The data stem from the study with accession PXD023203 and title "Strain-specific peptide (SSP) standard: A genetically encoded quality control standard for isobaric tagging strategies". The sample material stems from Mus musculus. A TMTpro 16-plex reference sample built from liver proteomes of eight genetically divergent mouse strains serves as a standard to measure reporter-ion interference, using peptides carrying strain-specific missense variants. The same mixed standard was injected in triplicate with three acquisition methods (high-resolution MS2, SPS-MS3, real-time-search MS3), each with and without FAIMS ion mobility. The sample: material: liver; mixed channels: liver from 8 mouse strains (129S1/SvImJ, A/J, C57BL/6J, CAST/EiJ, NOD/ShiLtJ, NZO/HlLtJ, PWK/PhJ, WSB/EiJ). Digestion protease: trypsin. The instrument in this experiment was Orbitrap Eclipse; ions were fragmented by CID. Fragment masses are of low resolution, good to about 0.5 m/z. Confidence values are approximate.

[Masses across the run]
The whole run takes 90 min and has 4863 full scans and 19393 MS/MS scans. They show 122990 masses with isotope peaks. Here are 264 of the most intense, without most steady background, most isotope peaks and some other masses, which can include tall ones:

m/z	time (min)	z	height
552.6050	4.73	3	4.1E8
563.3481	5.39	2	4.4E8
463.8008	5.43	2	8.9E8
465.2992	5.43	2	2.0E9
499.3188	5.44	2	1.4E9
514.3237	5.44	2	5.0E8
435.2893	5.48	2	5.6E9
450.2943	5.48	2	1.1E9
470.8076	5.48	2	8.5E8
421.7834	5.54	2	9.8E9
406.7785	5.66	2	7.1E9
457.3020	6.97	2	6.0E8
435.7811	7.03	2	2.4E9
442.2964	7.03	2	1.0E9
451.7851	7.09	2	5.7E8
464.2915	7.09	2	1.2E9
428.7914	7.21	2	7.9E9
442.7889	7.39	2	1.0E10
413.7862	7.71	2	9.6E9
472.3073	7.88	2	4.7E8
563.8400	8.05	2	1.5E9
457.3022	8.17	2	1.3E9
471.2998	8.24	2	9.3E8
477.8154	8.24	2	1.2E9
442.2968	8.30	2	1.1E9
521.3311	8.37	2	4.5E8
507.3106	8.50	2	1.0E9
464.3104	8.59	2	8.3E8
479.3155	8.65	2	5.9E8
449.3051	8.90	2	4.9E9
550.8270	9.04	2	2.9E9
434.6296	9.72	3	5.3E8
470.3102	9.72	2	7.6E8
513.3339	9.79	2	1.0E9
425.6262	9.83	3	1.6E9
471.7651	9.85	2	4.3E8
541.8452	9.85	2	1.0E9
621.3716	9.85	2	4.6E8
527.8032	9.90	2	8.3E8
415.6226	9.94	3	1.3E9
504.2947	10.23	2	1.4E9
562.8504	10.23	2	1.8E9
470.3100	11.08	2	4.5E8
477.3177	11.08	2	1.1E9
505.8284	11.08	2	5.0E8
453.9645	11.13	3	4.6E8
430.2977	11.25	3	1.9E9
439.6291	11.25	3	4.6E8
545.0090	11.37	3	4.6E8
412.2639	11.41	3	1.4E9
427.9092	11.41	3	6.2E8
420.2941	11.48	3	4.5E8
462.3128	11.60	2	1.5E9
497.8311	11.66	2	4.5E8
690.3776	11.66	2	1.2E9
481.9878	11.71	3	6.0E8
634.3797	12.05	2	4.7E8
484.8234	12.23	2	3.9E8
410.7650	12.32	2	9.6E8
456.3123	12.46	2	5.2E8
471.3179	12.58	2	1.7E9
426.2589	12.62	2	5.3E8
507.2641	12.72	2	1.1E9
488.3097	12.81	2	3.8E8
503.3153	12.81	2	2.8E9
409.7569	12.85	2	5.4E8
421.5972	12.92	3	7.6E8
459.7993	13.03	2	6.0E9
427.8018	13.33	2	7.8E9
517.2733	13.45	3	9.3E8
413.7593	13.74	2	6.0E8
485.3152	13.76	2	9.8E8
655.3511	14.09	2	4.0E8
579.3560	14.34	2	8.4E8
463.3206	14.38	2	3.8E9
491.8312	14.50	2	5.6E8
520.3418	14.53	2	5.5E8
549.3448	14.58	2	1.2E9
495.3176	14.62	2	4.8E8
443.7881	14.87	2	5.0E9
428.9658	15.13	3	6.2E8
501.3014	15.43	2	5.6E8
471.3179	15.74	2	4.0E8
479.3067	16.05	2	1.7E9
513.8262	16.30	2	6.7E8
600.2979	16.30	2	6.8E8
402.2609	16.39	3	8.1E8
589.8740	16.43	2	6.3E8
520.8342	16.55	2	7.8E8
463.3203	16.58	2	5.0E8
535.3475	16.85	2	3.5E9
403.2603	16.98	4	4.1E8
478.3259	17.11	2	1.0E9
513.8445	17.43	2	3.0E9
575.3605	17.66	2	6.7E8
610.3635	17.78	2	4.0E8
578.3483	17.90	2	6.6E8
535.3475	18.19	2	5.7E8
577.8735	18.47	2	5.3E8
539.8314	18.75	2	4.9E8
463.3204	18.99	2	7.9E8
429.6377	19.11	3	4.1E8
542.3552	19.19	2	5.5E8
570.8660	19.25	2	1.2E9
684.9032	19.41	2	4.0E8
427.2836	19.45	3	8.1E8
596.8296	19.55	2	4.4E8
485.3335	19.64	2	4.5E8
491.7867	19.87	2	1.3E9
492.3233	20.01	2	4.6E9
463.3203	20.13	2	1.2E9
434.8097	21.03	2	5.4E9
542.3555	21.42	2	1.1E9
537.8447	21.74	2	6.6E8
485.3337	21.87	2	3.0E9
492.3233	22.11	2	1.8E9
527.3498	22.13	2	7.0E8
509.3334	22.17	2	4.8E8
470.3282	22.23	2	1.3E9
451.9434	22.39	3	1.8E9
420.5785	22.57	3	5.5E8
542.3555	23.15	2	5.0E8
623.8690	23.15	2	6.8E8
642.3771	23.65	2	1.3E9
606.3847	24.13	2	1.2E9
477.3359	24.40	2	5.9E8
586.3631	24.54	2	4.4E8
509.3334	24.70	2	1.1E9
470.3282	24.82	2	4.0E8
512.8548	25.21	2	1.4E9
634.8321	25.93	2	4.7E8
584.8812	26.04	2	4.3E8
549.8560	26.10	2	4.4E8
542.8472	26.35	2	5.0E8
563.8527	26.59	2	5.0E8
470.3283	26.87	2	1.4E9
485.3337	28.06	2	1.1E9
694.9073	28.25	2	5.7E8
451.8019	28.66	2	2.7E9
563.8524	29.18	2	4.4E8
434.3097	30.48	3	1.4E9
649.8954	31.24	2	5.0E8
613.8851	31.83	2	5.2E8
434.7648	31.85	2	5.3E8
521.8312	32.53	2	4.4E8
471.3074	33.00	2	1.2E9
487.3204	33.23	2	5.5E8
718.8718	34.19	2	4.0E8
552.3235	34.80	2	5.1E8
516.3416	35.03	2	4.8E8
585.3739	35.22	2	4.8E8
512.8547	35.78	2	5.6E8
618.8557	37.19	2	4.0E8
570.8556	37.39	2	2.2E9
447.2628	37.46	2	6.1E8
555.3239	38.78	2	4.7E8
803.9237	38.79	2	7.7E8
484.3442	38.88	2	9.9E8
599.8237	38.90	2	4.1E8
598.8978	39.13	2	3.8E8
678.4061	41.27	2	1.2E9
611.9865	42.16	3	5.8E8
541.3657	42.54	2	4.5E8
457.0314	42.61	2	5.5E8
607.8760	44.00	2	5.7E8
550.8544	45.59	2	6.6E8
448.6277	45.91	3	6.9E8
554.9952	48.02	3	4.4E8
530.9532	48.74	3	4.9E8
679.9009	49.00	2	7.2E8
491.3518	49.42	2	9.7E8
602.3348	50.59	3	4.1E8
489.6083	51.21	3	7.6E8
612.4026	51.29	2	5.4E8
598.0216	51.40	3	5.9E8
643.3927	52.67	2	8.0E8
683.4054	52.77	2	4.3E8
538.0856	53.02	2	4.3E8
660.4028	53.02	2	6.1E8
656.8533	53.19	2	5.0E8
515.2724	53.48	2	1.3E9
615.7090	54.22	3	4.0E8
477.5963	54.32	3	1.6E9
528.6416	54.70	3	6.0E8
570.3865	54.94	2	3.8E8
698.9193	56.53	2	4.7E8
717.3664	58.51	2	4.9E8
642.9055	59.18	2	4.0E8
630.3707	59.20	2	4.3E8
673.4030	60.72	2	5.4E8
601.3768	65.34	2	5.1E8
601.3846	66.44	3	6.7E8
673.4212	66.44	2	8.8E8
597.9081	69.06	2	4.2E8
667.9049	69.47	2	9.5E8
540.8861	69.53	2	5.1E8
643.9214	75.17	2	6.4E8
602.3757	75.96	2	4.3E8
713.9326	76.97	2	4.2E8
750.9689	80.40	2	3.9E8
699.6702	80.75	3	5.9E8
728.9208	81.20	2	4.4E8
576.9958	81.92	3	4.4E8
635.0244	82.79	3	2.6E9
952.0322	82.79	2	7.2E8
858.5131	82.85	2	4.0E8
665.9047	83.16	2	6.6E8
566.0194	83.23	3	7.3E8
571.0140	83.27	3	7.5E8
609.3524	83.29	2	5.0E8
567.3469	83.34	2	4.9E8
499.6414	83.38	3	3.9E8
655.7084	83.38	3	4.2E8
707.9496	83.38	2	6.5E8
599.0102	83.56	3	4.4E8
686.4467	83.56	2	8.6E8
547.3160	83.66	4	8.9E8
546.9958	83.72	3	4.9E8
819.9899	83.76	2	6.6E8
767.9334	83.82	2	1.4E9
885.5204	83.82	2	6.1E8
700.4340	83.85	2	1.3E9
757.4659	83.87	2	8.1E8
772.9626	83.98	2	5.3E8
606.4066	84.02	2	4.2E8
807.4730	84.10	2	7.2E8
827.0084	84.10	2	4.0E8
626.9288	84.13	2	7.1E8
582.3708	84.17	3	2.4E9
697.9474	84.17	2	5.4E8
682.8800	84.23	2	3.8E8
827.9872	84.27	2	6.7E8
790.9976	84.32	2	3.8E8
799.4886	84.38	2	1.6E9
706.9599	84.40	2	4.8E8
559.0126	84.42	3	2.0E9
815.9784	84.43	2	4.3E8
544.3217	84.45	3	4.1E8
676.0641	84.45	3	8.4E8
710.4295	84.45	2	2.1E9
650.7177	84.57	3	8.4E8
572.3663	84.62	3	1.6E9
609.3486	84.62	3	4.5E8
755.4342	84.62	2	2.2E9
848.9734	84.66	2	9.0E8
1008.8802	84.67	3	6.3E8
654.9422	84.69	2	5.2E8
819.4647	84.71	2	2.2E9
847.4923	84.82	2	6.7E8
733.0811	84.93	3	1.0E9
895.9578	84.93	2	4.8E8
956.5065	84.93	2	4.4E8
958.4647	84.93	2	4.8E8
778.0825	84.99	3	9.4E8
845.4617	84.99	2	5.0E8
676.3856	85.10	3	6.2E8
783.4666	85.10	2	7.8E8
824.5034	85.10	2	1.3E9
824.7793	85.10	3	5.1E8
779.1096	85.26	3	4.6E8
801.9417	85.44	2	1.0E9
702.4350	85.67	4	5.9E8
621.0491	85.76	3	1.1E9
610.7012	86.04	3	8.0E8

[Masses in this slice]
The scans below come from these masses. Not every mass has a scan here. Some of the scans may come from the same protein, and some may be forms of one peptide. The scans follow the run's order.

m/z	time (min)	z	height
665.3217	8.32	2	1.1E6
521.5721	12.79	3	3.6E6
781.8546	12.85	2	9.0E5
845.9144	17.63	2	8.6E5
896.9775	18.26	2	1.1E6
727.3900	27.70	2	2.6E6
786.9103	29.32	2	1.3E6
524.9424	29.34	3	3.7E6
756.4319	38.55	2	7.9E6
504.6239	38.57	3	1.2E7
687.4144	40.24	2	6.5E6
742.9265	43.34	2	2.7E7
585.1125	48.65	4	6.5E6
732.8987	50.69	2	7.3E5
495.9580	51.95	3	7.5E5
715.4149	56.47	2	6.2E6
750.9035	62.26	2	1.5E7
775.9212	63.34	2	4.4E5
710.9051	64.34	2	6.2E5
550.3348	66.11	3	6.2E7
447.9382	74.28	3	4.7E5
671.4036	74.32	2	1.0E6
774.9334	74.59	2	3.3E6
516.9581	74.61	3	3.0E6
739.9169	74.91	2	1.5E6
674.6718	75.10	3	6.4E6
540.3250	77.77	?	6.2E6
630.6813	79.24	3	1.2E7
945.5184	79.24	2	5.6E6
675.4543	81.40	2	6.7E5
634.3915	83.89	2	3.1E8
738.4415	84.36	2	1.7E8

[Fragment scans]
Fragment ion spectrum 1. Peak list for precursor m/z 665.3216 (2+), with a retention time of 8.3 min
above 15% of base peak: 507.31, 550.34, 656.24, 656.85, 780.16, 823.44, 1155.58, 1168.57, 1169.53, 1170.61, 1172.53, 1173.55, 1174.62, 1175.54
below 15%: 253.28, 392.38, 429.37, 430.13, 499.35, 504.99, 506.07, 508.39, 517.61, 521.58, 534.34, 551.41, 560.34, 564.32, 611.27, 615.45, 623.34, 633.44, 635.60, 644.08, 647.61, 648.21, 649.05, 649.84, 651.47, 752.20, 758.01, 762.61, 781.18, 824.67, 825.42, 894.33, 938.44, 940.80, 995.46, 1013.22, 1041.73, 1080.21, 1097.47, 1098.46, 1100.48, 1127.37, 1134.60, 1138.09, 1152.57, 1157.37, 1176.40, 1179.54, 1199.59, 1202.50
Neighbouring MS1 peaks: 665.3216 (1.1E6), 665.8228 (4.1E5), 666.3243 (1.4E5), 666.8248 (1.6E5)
Leading candidate: (+304.21)-SDGSENFNR, almost certain
From: Fibrinogen-like protein 1 (Fgl1, Q71KU9)
Fragment assignments: 550.34 [y4]; 823.44 [y7]; 938.44 [y8]; 392.38 [b1]; 507.31 [b2]; 564.32 [b3]; 651.47 [b4]; 894.33 [b6]; 1155.58 [b8]; 633.44 [b4-H2O]; 623.34 [a4]; 656.24 [prec-H2O 2+]; 508.39 [b2 isotope]; 551.41 [y4 isotope]

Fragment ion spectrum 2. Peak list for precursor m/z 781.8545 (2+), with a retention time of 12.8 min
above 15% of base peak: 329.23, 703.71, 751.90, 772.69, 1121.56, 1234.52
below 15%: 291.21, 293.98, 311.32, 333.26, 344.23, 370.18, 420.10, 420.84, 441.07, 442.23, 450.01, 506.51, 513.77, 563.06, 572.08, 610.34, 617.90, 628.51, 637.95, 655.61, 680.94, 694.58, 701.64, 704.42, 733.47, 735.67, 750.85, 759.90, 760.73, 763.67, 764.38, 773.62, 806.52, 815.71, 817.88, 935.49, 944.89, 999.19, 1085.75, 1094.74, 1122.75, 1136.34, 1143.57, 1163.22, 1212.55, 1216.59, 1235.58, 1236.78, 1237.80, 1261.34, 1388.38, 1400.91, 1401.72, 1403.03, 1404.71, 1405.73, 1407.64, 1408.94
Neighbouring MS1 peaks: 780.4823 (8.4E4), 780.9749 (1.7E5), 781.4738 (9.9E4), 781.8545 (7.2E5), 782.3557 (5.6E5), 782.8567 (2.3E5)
Leading candidate: (+304.21)-DGEEAGAYDGPR with a sodium ion in place of a proton (+21.982 Da); the site is not settled, highly likely
From: Protein disulfide-isomerase A3 (Pdia3, P27773)
Fragment assignments: 329.23 [y3]; 806.52 [y8]; 935.49 [y9]; 1121.56 [y11]; 442.23 [b1]; 1234.52 [b9]; 610.34 [b3-H2O]; 1216.59 [b9-H2O]; 772.69 [prec-H2O 2+]; 1122.75 [y11 isotope]; 1235.58 [b9 isotope]

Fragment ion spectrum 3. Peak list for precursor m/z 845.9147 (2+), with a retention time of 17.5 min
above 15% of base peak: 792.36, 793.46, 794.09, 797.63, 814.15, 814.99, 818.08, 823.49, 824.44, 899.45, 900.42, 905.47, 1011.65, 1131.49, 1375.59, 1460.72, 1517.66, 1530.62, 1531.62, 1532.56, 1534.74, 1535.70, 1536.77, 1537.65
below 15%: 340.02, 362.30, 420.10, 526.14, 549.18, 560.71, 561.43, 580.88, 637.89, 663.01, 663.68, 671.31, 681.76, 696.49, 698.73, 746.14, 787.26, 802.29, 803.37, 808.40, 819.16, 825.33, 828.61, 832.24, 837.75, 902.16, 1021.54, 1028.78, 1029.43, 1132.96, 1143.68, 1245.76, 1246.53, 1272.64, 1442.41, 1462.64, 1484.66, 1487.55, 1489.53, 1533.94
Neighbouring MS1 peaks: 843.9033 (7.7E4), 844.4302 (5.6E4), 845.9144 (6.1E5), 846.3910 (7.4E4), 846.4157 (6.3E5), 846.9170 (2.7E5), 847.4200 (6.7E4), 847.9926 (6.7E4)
Leading candidate: (+304.21)-S(+27.99)ENEPIENEAAR, about even
From: Succinate--CoA ligase [GDP-forming] subunit beta, mitochondrial (Suclg2, Q9Z2I8), if the peptide is right
Fragment assignments: 802.29 [y7]; 899.45 [y8]; 420.10 [b1]; 549.18 [b2]; 792.36 [b4]; 1131.49 [b7]; 1245.76 [b8]; 671.31 [y6-H2O]; 900.42 [y8 isotope]

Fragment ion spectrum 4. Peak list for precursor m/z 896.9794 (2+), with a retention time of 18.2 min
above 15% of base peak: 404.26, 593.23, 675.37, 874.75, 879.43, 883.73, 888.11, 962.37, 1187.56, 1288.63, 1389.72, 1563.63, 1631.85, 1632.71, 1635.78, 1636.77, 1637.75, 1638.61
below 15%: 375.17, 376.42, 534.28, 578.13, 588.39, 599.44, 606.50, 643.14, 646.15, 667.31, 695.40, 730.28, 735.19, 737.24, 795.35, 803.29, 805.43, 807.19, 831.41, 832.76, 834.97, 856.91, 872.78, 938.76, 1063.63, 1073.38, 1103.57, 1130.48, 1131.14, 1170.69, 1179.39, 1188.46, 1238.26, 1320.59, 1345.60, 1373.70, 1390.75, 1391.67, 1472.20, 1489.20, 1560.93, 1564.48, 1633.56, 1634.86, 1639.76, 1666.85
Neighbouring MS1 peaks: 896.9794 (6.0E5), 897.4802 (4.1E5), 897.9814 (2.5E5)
Leading candidate: (+304.21)-VTTGGNQTGPNSSIR, almost certain
From: Mitochondrial antiviral-signaling protein (Mavs, Q8VCF0)
Fragment assignments: 375.17 [y3]; 730.28 [y7]; 831.41 [y8]; 1073.38 [y10]; 1130.48 [y11]; 1187.56 [y12]; 1288.63 [y13]; 1389.72 [y14]; 695.40 [y14 2+]; 404.26 [b1]; 606.50 [b3]; 962.37 [b7]; 1063.63 [b8]; 588.39 [b3-H2O]; 1103.57 [b9-NH3]; 888.11 [prec-H2O 2+]; 1188.46 [y12 isotope]; 1390.75 [y14 isotope]

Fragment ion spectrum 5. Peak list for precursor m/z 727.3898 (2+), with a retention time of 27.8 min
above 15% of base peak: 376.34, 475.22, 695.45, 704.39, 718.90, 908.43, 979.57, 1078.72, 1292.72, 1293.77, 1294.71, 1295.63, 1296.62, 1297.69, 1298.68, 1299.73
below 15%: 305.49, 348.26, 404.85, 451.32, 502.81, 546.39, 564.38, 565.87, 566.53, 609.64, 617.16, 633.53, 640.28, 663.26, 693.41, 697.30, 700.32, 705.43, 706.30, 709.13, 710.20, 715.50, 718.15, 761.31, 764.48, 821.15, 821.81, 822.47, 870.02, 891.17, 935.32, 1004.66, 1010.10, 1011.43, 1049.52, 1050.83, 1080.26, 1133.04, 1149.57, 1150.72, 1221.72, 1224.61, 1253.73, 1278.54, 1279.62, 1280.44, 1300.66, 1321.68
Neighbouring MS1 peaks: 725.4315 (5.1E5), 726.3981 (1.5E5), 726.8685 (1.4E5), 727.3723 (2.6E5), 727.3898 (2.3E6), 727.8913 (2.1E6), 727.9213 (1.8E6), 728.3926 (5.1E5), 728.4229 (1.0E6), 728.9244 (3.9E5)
Leading candidate: (+304.21)-AVAFQNSQT(+27.99)R, more likely than not; else (+304.21)-AVAFQNS(+27.99)QTR, less likely
The peaks do not settle the modification site.
From: Cytochrome b-c1 complex subunit 2, mitochondrial (Uqcrc2, Q9DB77)
Fragment assignments under the best match: 761.31 [y6]; 908.43 [y7]; 979.57 [y8]; 1078.72 [y9]; 376.34 [b1]; 475.22 [b2]; 546.39 [b3]; 693.41 [b4]; 1150.72 [b8]; 1279.62 [b9]; 1004.66 [b7-H2O]; 348.26 [a1]; 1280.44 [b9 isotope]

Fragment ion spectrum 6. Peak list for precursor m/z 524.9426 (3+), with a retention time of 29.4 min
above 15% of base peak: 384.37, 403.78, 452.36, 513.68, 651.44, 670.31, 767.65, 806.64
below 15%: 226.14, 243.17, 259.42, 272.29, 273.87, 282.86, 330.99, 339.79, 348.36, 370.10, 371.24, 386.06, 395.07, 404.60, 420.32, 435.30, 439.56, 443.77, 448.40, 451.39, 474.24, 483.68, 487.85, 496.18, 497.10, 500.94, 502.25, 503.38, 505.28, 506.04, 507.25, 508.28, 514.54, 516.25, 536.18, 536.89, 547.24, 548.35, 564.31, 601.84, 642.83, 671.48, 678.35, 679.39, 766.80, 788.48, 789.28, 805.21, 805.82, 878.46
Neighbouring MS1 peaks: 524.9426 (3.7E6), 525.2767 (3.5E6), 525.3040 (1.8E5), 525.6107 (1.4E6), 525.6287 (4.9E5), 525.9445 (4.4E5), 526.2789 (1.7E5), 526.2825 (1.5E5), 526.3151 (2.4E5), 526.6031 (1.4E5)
Leading candidate: (+304.21)-DSGNQPPAMVPR, almost certain
From: Glutathione S-transferase kappa 1 (Gstk1, Q9DCM2)
Fragment assignments: 272.29 [y2]; 371.24 [y3]; 502.25 [y4]; 670.31 [y6]; 767.65 [y7]; 384.37 [y7 2+]; 448.40 [y8 2+]; 505.28 [y9 2+]; 420.32 [b1]; 507.25 [b2]; 564.31 [b3]; 678.35 [b4]; 339.79 [b4 2+]; 806.64 [b5]; 403.78 [b5 2+]; 452.36 [b6 2+]; 601.84 [b9 2+]; 651.44 [b10 2+]; 788.48 [b5-H2O]; 503.38 [y4 isotope]; 508.28 [b2 isotope]; 671.48 [y6 isotope]; 679.39 [b4 isotope]

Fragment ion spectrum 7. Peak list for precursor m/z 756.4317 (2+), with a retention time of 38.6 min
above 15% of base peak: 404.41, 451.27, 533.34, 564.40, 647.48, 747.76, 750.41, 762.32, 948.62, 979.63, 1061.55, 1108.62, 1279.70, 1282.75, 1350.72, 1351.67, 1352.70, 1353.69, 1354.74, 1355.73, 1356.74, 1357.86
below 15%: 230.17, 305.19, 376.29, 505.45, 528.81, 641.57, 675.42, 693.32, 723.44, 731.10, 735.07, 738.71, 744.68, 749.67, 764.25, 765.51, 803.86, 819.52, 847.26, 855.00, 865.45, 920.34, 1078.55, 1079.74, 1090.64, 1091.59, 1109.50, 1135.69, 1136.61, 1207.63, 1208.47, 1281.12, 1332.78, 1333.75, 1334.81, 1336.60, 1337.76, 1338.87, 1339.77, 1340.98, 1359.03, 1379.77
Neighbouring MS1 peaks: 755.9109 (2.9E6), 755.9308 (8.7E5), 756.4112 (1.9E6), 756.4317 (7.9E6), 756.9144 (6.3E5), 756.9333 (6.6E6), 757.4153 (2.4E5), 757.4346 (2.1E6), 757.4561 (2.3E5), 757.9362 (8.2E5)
Leading candidate: (+304.21)-VENDGELK(+304.21), almost certain
From: Solute carrier organic anion transporter family member 1A1 (Slco1a1, Q9QXZ6) (or a close relative)
Fragment assignments: 451.27 [y1]; 564.40 [y2]; 693.32 [y3]; 750.41 [y4]; 865.45 [y5]; 979.63 [y6]; 1108.62 [y7]; 404.41 [b1]; 533.34 [b2]; 647.48 [b3]; 762.32 [b4]; 819.52 [b5]; 948.62 [b6]; 1061.55 [b7]; 675.42 [y3-H2O]; 1090.64 [y7-H2O]; 376.29 [a1]; 505.45 [a2]; 747.76 [prec-H2O 2+]; 1109.50 [y7 isotope]

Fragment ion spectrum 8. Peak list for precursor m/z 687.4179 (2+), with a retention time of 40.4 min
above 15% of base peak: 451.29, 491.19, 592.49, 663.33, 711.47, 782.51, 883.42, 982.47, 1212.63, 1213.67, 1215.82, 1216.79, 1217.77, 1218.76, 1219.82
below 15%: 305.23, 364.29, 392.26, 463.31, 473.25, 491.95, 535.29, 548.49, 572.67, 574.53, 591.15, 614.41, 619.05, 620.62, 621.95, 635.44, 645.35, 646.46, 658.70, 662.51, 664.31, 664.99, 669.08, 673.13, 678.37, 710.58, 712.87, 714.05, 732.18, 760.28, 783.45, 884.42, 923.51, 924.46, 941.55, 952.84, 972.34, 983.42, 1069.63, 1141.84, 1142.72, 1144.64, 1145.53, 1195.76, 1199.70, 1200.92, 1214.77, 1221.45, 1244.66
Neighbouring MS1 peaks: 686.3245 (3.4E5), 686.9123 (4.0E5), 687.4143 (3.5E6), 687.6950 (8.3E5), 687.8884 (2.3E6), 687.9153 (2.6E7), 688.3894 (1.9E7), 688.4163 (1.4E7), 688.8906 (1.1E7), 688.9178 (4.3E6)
Leading candidate: (+304.21)-SVTAPYK(+304.21), almost certain
From: Acyl-coenzyme A synthetase ACSM1, mitochondrial (Acsm1, Q91VA0) (or a close relative)
Fragment assignments: 451.29 [y1]; 614.41 [y2]; 711.47 [y3]; 782.51 [y4]; 883.42 [y5]; 982.47 [y6]; 392.26 [b1]; 491.19 [b2]; 592.49 [b3]; 663.33 [b4]; 923.51 [b6]; 473.25 [b2-H2O]; 574.53 [b3-H2O]; 645.35 [b4-H2O]; 364.29 [a1]; 463.31 [a2]; 635.44 [a4]; 678.37 [prec-H2O 2+]; 646.46 [b4-H2O isotope]; 664.31 [b4 isotope]; 783.45 [y4 isotope]; 884.42 [y5 isotope]; 924.46 [b6 isotope]; 983.42 [y6 isotope]

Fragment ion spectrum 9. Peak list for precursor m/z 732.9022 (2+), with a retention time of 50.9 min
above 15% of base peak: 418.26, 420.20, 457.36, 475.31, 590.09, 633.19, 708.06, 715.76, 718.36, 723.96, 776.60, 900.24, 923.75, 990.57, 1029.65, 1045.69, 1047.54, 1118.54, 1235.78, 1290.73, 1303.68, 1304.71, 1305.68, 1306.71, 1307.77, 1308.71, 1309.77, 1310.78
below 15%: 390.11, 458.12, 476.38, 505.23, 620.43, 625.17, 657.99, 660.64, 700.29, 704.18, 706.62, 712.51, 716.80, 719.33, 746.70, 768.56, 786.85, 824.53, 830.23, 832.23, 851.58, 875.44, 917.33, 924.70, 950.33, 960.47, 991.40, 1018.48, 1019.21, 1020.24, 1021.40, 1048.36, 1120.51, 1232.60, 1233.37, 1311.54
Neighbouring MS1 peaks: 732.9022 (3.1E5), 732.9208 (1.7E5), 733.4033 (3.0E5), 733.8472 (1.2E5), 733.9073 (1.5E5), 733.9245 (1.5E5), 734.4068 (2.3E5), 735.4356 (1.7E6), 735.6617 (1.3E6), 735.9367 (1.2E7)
Leading candidate: (+304.21)-LSQLEDQATR, almost certain
From: Nuclear mitotic apparatus protein 1 (Numa1, E9Q7G0)
Fragment assignments: 475.31 [y4]; 719.33 [y6]; 960.47 [y8]; 1047.54 [y9]; 418.26 [b1]; 505.23 [b2]; 875.44 [b5]; 990.57 [b6]; 1118.54 [b7]; 1290.73 [b9]; 723.96 [prec-H2O 2+]; 476.38 [y4 isotope]; 991.40 [b6 isotope]; 1048.36 [y9 isotope]

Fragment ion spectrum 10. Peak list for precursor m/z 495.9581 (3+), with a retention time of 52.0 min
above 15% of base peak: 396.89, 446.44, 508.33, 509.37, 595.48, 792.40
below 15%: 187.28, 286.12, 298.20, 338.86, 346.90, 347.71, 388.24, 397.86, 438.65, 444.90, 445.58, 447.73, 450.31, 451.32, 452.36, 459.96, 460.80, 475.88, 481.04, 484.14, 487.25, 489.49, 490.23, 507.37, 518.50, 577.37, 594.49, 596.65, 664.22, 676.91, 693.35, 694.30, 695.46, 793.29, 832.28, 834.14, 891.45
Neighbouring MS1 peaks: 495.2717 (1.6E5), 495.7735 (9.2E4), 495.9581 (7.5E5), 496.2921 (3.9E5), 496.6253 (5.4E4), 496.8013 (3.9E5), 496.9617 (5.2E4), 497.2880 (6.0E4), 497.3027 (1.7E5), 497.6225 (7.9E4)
Leading candidate: (+304.21)-C(+57.02)EVVVSGK(+304.21), almost certain
From: Small ribosomal subunit protein uS3 (Rps3, P62908)
Fragment assignments: 451.32 [y1]; 508.33 [y2]; 595.48 [y3]; 298.20 [y3 2+]; 694.30 [y4]; 347.71 [y4 2+]; 693.35 [b3]; 792.40 [b4]; 396.89 [b4 2+]; 891.45 [b5]; 446.44 [b5 2+]; 518.50 [b7 2+]; 481.04 [b6-H2O 2+]; 452.36 [y1 isotope]; 596.65 [y3 isotope]; 695.46 [y4 isotope]; 793.29 [b4 isotope]

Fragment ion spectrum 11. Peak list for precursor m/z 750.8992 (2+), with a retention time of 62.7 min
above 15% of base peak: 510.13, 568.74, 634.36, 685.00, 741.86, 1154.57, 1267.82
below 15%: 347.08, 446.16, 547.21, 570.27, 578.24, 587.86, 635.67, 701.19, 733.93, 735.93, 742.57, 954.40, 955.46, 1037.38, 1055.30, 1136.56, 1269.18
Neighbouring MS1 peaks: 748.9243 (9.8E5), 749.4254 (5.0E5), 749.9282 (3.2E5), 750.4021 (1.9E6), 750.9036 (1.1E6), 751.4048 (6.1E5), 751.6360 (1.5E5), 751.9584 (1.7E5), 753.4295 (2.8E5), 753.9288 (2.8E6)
Leading candidate: (+304.21)-STAAMTSTVLTN, almost certain
From: Mitochondrial antiviral-signaling protein (Mavs, Q8VCF0)
Fragment assignments: 347.08 [y3]; 446.16 [y4]; 547.21 [y5]; 634.36 [y6]; 954.40 [b7]; 1154.57 [b9]; 1037.38 [b8-H2O]; 1136.56 [b9-H2O]; 741.86 [prec-H2O 2+]; 742.57 [prec-NH3 2+]; 955.46 [b7 isotope]

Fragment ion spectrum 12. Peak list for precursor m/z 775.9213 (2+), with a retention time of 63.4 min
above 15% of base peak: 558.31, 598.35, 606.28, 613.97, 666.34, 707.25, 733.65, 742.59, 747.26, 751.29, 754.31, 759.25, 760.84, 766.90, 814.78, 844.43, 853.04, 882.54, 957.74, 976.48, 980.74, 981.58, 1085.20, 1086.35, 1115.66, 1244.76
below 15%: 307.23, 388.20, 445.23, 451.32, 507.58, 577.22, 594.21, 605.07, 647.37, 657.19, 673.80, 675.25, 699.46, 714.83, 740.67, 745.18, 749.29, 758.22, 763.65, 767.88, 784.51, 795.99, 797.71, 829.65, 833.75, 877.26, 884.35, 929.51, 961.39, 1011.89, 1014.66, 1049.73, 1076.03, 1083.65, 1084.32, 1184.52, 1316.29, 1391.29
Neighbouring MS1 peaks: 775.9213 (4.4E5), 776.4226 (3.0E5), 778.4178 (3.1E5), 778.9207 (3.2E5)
Leading candidate: (+304.21)-QAAVAVLGTESNS, almost certain
From: Protoporphyrinogen oxidase (Ppox, P51175)
Fragment assignments: 307.23 [y3]; 594.21 [y6]; 707.25 [y7]; 877.26 [y9]; 976.48 [y10]; 844.43 [b6]; 957.74 [b7]; 1014.66 [b8]; 1115.66 [b9]; 1244.76 [b10]; 577.22 [y6-NH3]; 558.31 [b3-NH3]; 766.90 [prec-H2O 2+]

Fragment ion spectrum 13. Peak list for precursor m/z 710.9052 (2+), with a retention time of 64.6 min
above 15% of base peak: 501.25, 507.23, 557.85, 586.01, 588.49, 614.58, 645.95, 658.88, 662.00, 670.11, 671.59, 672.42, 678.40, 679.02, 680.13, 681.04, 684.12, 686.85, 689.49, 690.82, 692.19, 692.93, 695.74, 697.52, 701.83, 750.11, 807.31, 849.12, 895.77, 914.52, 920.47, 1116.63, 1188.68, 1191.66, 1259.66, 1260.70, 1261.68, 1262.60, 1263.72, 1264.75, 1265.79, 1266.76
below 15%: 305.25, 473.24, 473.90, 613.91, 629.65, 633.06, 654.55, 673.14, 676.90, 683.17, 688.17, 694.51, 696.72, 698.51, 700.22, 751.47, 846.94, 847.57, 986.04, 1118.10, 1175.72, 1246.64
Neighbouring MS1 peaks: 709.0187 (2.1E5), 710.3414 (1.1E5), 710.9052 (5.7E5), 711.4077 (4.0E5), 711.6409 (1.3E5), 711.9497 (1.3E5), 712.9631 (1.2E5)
Leading candidate: (+304.21)-PVLHYFNAR, almost certain
From: Glutathione S-transferase A1 (Gsta1, P13745) (or a close relative)
Fragment assignments: 507.23 [y4]; 670.11 [y5]; 807.31 [y6]; 920.47 [y7]; 501.25 [b2]; 751.47 [b4]; 914.52 [b5]; 1175.72 [b7]; 1246.64 [b8]; 473.24 [a2]; 701.83 [prec-H2O 2+]

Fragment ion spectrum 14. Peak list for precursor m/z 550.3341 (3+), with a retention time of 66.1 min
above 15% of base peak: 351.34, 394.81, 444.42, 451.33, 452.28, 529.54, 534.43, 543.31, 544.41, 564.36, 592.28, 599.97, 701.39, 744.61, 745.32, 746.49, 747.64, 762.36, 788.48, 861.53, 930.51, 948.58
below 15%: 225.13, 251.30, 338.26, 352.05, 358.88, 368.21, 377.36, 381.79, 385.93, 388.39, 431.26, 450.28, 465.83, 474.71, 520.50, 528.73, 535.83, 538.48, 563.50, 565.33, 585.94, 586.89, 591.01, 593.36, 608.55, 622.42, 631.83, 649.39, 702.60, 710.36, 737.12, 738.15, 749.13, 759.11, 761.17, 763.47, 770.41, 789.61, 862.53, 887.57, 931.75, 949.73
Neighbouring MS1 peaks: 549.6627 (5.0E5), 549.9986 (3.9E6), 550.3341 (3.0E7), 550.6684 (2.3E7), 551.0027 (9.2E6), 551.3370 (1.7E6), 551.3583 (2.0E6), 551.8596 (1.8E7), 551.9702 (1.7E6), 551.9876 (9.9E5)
Leading candidate: (+304.21)-TADGIVSHLK(+304.21), almost certain
From: Protein disulfide-isomerase A3 (Pdia3, P27773)
Fragment assignments: 451.33 [y1]; 564.36 [y2]; 701.39 [y3]; 351.34 [y3 2+]; 788.48 [y4]; 394.81 [y4 2+]; 887.57 [y5]; 444.42 [y5 2+]; 529.54 [y7 2+]; 622.42 [y9 2+]; 592.28 [b3]; 649.39 [b4]; 762.36 [b5]; 381.79 [b5 2+]; 861.53 [b6]; 431.26 [b6 2+]; 948.58 [b7]; 474.71 [b7 2+]; 543.31 [b8 2+]; 599.97 [b9 2+]; 520.50 [y7-H2O 2+]; 930.51 [b7-H2O]; 534.43 [b8-H2O 2+]; 544.41 [prec-H2O 3+]; 452.28 [y1 isotope]; 565.33 [y2 isotope]; 593.36 [b3 isotope]; 763.47 [b5 isotope]; 789.61 [y4 isotope]; 862.53 [b6 isotope]; 949.73 [b7 isotope]

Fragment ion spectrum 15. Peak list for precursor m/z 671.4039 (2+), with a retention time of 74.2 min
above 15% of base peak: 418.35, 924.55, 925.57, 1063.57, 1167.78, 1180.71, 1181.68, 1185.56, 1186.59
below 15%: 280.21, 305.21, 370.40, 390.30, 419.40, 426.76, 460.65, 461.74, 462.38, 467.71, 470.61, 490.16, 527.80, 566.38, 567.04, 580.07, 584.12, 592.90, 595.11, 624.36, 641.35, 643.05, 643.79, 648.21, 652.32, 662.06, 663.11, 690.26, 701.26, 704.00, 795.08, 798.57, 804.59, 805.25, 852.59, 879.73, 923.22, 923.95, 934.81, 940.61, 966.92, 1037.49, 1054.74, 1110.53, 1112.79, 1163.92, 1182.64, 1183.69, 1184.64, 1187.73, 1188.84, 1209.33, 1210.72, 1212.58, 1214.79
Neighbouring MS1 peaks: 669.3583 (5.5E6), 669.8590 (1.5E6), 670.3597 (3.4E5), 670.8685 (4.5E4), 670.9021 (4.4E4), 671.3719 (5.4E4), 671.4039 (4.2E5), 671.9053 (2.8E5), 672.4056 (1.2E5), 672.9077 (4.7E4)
Leading candidate: (+304.21)-LPHSLAMIR, almost certain
From: Peroxisomal bifunctional enzyme (Ehhadh, Q9DBM2)
Fragment assignments: 924.55 [y8]; 418.35 [b1]; 652.32 [b3]; 852.59 [b5]; 462.38 [b6 2+]; 1054.74 [b7]; 527.80 [b7 2+]; 1167.78 [b8]; 390.30 [a1]; 624.36 [a3]; 925.57 [y8 isotope]

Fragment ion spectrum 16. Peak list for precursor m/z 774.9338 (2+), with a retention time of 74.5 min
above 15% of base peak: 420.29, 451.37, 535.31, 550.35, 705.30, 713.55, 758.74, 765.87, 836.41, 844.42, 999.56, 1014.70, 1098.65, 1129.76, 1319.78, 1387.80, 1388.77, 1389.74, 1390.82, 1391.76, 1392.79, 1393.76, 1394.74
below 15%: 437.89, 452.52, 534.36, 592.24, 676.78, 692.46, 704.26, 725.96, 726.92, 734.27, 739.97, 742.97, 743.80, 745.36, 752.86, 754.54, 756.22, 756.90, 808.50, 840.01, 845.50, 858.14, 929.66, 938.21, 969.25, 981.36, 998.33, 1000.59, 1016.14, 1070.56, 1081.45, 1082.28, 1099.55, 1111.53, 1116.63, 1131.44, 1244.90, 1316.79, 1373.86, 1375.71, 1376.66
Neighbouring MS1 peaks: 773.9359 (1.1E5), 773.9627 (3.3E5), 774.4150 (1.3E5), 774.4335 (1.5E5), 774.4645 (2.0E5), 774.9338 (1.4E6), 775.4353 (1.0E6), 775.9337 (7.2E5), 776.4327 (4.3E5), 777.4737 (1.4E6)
Leading candidate: (+304.21)-DDGLMYVK(+304.21), almost certain
From: Arylacetamide deacetylase (Aadac, Q99PG0)
Fragment assignments: 451.37 [y1]; 550.35 [y2]; 713.55 [y3]; 844.42 [y4]; 1014.70 [y6]; 1129.76 [y7]; 420.29 [b1]; 535.31 [b2]; 592.24 [b3]; 705.30 [b4]; 836.41 [b5]; 999.56 [b6]; 1098.65 [b7]; 1111.53 [y7-H2O]; 808.50 [a5]; 1070.56 [a7]; 765.87 [prec-H2O 2+]; 452.52 [y1 isotope]; 845.50 [y4 isotope]; 1000.59 [b6 isotope]; 1099.55 [b7 isotope]

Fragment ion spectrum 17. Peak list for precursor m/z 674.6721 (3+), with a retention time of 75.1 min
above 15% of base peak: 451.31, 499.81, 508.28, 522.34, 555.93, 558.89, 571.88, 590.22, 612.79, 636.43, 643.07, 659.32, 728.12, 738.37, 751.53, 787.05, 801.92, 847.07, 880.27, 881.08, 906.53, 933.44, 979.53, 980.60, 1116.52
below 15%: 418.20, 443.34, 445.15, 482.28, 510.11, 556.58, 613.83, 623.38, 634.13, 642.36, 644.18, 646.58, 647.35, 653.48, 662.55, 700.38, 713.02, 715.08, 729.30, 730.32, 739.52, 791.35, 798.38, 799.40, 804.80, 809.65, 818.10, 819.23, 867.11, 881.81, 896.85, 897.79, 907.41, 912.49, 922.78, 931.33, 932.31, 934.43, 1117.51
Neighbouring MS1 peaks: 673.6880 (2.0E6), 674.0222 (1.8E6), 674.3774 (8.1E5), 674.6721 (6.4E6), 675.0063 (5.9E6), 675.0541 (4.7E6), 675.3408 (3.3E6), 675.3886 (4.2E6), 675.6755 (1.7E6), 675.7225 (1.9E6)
Leading candidate: (+304.21)-DGFNPAHVEAGLYGS(+27.99)R, more likely than not
From: Selenium-binding protein 2 (Selenbp2, Q63836) (or a close relative), if the peptide is right
Fragment assignments: 623.38 [y5]; 751.53 [y7]; 979.53 [y9]; 1116.52 [y10]; 558.89 [y10 2+]; 643.07 [y12 2+]; 801.92 [y15 2+]; 738.37 [b4]; 906.53 [b6]; 522.34 [b7 2+]; 571.88 [b8 2+]; 636.43 [b9 2+]; 867.11 [b14 2+]; 739.52 [b4 isotope]; 907.41 [b6 isotope]; 980.60 [y9 isotope]; 1117.51 [y10 isotope]

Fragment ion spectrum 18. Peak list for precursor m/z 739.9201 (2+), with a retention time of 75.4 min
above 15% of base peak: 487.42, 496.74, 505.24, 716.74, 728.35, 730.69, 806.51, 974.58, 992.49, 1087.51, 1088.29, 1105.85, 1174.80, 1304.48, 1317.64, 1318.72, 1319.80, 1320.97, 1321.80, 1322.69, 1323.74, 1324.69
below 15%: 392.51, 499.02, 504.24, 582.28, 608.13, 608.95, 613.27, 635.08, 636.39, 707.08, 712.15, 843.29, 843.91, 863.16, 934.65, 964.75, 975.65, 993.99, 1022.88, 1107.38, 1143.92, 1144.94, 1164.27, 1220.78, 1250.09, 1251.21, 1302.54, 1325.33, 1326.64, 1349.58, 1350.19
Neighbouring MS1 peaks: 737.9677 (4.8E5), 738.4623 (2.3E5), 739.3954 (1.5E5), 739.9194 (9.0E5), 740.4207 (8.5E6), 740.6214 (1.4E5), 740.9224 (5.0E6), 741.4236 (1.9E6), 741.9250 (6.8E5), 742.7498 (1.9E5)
Leading candidate: (+304.21)-SIMVAGELGAAR, almost certain
From: Host cell factor 1 (Hcfc1, Q61191)
Fragment assignments: 487.42 [y5]; 843.29 [y9]; 974.58 [y10]; 1087.51 [y11]; 505.24 [b2]; 636.39 [b3]; 806.51 [b5]; 992.49 [b7]; 1105.85 [b8]; 1304.48 [b11]; 975.65 [y10 isotope]

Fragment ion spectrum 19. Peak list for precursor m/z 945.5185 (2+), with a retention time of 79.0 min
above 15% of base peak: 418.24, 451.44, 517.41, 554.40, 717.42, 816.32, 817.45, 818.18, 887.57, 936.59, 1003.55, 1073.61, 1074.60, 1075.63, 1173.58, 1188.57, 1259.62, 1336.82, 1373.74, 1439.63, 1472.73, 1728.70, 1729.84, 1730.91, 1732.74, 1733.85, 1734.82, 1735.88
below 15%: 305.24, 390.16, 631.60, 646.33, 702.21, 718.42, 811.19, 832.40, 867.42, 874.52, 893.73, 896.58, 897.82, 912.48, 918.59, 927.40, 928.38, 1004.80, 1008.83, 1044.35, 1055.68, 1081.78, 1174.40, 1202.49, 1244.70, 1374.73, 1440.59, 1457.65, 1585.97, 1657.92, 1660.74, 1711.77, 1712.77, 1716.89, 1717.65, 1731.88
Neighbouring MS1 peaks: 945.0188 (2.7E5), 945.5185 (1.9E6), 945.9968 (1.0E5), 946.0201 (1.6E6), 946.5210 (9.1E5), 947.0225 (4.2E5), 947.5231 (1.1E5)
Leading candidate: (+304.21)-LVNADGEAVYCK(+304.21), almost certain
From: Catalase (Cat, P24270)
Fragment assignments: 451.44 [y1]; 554.40 [y2]; 717.42 [y3]; 887.57 [y5]; 1073.61 [y7]; 1188.57 [y8]; 1259.62 [y9]; 1373.74 [y10]; 1472.73 [y11]; 418.24 [b1]; 517.41 [b2]; 631.60 [b3]; 817.45 [b5]; 874.52 [b6]; 1003.55 [b7]; 1173.58 [b9]; 1336.82 [b10]; 1439.63 [b11]; 1055.68 [y7-H2O]; 936.59 [prec-H2O 2+]; 718.42 [y3 isotope]; 1174.40 [b9 isotope]; 1374.73 [y10 isotope]; 1440.59 [b11 isotope]

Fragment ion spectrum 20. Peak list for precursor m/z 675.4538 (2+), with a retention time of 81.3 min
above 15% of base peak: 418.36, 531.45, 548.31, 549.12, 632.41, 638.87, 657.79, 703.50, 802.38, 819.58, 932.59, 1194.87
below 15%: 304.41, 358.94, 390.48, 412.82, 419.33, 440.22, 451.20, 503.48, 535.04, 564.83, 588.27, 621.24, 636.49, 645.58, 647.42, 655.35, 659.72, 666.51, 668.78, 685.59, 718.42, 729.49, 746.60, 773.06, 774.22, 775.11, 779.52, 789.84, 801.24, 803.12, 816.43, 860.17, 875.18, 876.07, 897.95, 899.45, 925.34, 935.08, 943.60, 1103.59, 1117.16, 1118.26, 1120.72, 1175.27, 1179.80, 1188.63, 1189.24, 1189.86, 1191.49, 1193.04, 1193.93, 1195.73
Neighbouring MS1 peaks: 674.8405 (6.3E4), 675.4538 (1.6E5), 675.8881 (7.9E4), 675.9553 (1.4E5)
Leading candidate: (+304.21)-IITAVPK(+304.21), almost certain
From: Host cell factor 1 (Hcfc1, Q61191)
Fragment assignments: 451.20 [y1]; 548.31 [y2]; 647.42 [y3]; 718.42 [y4]; 819.58 [y5]; 932.59 [y6]; 418.36 [b1]; 531.45 [b2]; 632.41 [b3]; 703.50 [b4]; 802.38 [b5]; 899.45 [b6]; 390.48 [a1]; 503.48 [a2]; 666.51 [prec-H2O 2+]; 419.33 [b1 isotope]; 549.12 [y2 isotope]

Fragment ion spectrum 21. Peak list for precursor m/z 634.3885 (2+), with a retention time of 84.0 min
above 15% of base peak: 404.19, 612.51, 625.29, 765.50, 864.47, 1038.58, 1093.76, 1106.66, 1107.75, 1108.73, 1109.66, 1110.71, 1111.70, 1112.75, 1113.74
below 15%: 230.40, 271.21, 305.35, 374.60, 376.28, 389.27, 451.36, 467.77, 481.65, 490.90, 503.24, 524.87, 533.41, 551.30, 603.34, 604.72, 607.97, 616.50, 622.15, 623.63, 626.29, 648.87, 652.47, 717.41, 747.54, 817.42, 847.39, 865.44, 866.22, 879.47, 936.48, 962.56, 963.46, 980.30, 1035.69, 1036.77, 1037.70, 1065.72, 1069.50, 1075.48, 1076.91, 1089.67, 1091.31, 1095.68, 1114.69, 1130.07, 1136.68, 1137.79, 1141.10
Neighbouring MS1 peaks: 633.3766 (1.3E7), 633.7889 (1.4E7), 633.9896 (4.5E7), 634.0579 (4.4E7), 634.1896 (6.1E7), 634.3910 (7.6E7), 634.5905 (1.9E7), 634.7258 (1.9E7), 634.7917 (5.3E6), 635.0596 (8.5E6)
Leading candidate: (+304.21)-VFTINTLR, almost certain
From: Cytochrome P450, family 2, subfamily c, polypeptide 67 (Cyp2c67, Q569X9)
Fragment assignments: 389.27 [y3]; 503.24 [y4]; 616.50 [y5]; 717.41 [y6]; 864.47 [y7]; 404.19 [b1]; 551.30 [b2]; 652.47 [b3]; 765.50 [b4]; 879.47 [b5]; 1093.76 [b7]; 271.21 [y2-NH3]; 847.39 [y7-NH3]; 533.41 [b2-H2O]; 747.54 [b4-H2O]; 962.56 [b6-H2O]; 963.46 [b6-NH3]; 376.28 [a1]; 625.29 [prec-H2O 2+]; 865.44 [y7 isotope]

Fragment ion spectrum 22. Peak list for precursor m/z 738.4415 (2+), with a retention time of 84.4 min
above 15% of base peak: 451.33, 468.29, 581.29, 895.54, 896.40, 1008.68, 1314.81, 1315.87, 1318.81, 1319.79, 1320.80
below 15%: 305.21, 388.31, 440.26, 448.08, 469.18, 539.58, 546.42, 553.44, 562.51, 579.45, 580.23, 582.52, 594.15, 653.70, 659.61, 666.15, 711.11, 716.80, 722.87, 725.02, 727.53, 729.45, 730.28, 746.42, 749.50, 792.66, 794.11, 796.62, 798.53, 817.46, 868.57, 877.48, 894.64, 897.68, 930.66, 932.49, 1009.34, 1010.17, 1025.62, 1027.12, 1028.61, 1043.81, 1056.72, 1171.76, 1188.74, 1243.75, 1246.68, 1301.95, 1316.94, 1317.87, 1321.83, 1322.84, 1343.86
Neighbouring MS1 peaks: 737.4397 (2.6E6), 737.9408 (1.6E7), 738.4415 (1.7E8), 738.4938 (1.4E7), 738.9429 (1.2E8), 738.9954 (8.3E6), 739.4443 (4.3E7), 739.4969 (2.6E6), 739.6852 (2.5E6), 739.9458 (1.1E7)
Leading candidate: (+304.21)-YLPAFEK(+304.21), almost certain
From: Glutathione S-transferase A1 (Gsta1, P13745) (or a close relative)
Fragment assignments: 451.33 [y1]; 580.23 [y2]; 727.53 [y3]; 798.53 [y4]; 895.54 [y5]; 1008.68 [y6]; 468.29 [b1]; 581.29 [b2]; 749.50 [b4]; 1025.62 [b6]; 877.48 [y5-H2O]; 440.26 [a1]; 553.44 [a2]; 729.45 [prec-H2O 2+]; 469.18 [b1 isotope]

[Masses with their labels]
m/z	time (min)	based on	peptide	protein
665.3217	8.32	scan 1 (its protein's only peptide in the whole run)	(+304.21)-SDGSENFNR	Fgl1 (rests on one peptide)
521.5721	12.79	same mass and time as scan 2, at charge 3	(+304.21)-DGEEAGAYDGPR with a sodium ion in place of a proton (+21.982 Da) (unlocalised)	Pdia3
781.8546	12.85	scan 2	(+304.21)-DGEEAGAYDGPR, carrying a sodium ion in place of a proton (+21.982 Da) at an undetermined site	Pdia3
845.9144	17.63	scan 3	(+304.21)-S(+27.99)ENEPIENEAAR (only a guess)	Suclg2, if the peptide is right
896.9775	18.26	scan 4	(+304.21)-VTTGGNQTGPNSSIR	Mavs
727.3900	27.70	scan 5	(+304.21)-AVAFQNSQT(+27.99)R (site uncertain)	Uqcrc2
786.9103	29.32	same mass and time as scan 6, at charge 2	(+304.21)-DSGNQPPAMVPR	Gstk1
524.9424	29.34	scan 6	(+304.21)-DSGNQPPAMVPR	Gstk1
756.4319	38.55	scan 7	(+304.21)-VENDGELK(+304.21)	Slco1a1 (or a close relative)
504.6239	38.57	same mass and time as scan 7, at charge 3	(+304.21)-VENDGELK(+304.21)	Slco1a1 (or a close relative)
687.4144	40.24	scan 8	(+304.21)-SVTAPYK(+304.21)	Acsm1 (or a close relative)
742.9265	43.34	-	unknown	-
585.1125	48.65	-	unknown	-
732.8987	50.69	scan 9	(+304.21)-LSQLEDQATR	Numa1
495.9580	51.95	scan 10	(+304.21)-C(+57.02)EVVVSGK(+304.21)	Rps3
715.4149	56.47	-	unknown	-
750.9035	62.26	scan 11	(+304.21)-STAAMTSTVLTN	Mavs
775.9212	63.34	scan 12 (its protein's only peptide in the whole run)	(+304.21)-QAAVAVLGTESNS	Ppox (rests on one peptide)
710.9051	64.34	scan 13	(+304.21)-PVLHYFNAR	Gsta1 (or a close relative)
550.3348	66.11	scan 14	(+304.21)-TADGIVSHLK(+304.21)	Pdia3
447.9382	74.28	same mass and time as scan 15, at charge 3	(+304.21)-LPHSLAMIR	Ehhadh
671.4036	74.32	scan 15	(+304.21)-LPHSLAMIR	Ehhadh
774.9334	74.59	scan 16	(+304.21)-DDGLMYVK(+304.21)	Aadac
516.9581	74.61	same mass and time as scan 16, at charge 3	(+304.21)-DDGLMYVK(+304.21)	Aadac
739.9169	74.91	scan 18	(+304.21)-SIMVAGELGAAR	Hcfc1
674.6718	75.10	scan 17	(+304.21)-DGFNPAHVEAGLYGS(+27.99)R (uncertain)	Selenbp2 (or a close relative), if the peptide is right
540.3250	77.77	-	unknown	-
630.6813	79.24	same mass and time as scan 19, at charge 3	(+304.21)-LVNADGEAVYCK(+304.21)	Cat
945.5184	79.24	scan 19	(+304.21)-LVNADGEAVYCK(+304.21)	Cat
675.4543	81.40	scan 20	(+304.21)-IITAVPK(+304.21)	Hcfc1
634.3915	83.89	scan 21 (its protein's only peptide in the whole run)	(+304.21)-VFTINTLR	Cyp2c67 (rests on one peptide)
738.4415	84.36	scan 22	(+304.21)-YLPAFEK(+304.21)	Gsta1 (or a close relative)

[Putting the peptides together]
- Scans 2 and 14: 2 peptides of Protein disulfide-isomerase A3 (Pdia3, P27773). These scans cover residues 108-129 of its 505 residues.
- Scans 4 and 11: 2 peptides of Mitochondrial antiviral-signaling protein (Mavs, Q8VCF0). These scans cover residues 309-320 and 372-386 of its 503 residues.
- Scans 13 and 22: 2 peptides of Glutathione S-transferase A1 (Gsta1, P13745). These scans cover residues 5-13 and 132-138 of its 223 residues. Each could also come from a close relative.
- Scans 18 and 20: 2 peptides of Host cell factor 1 (Hcfc1, Q61191). These scans cover residues 814-820 and 1249-1260 of its 2045 residues.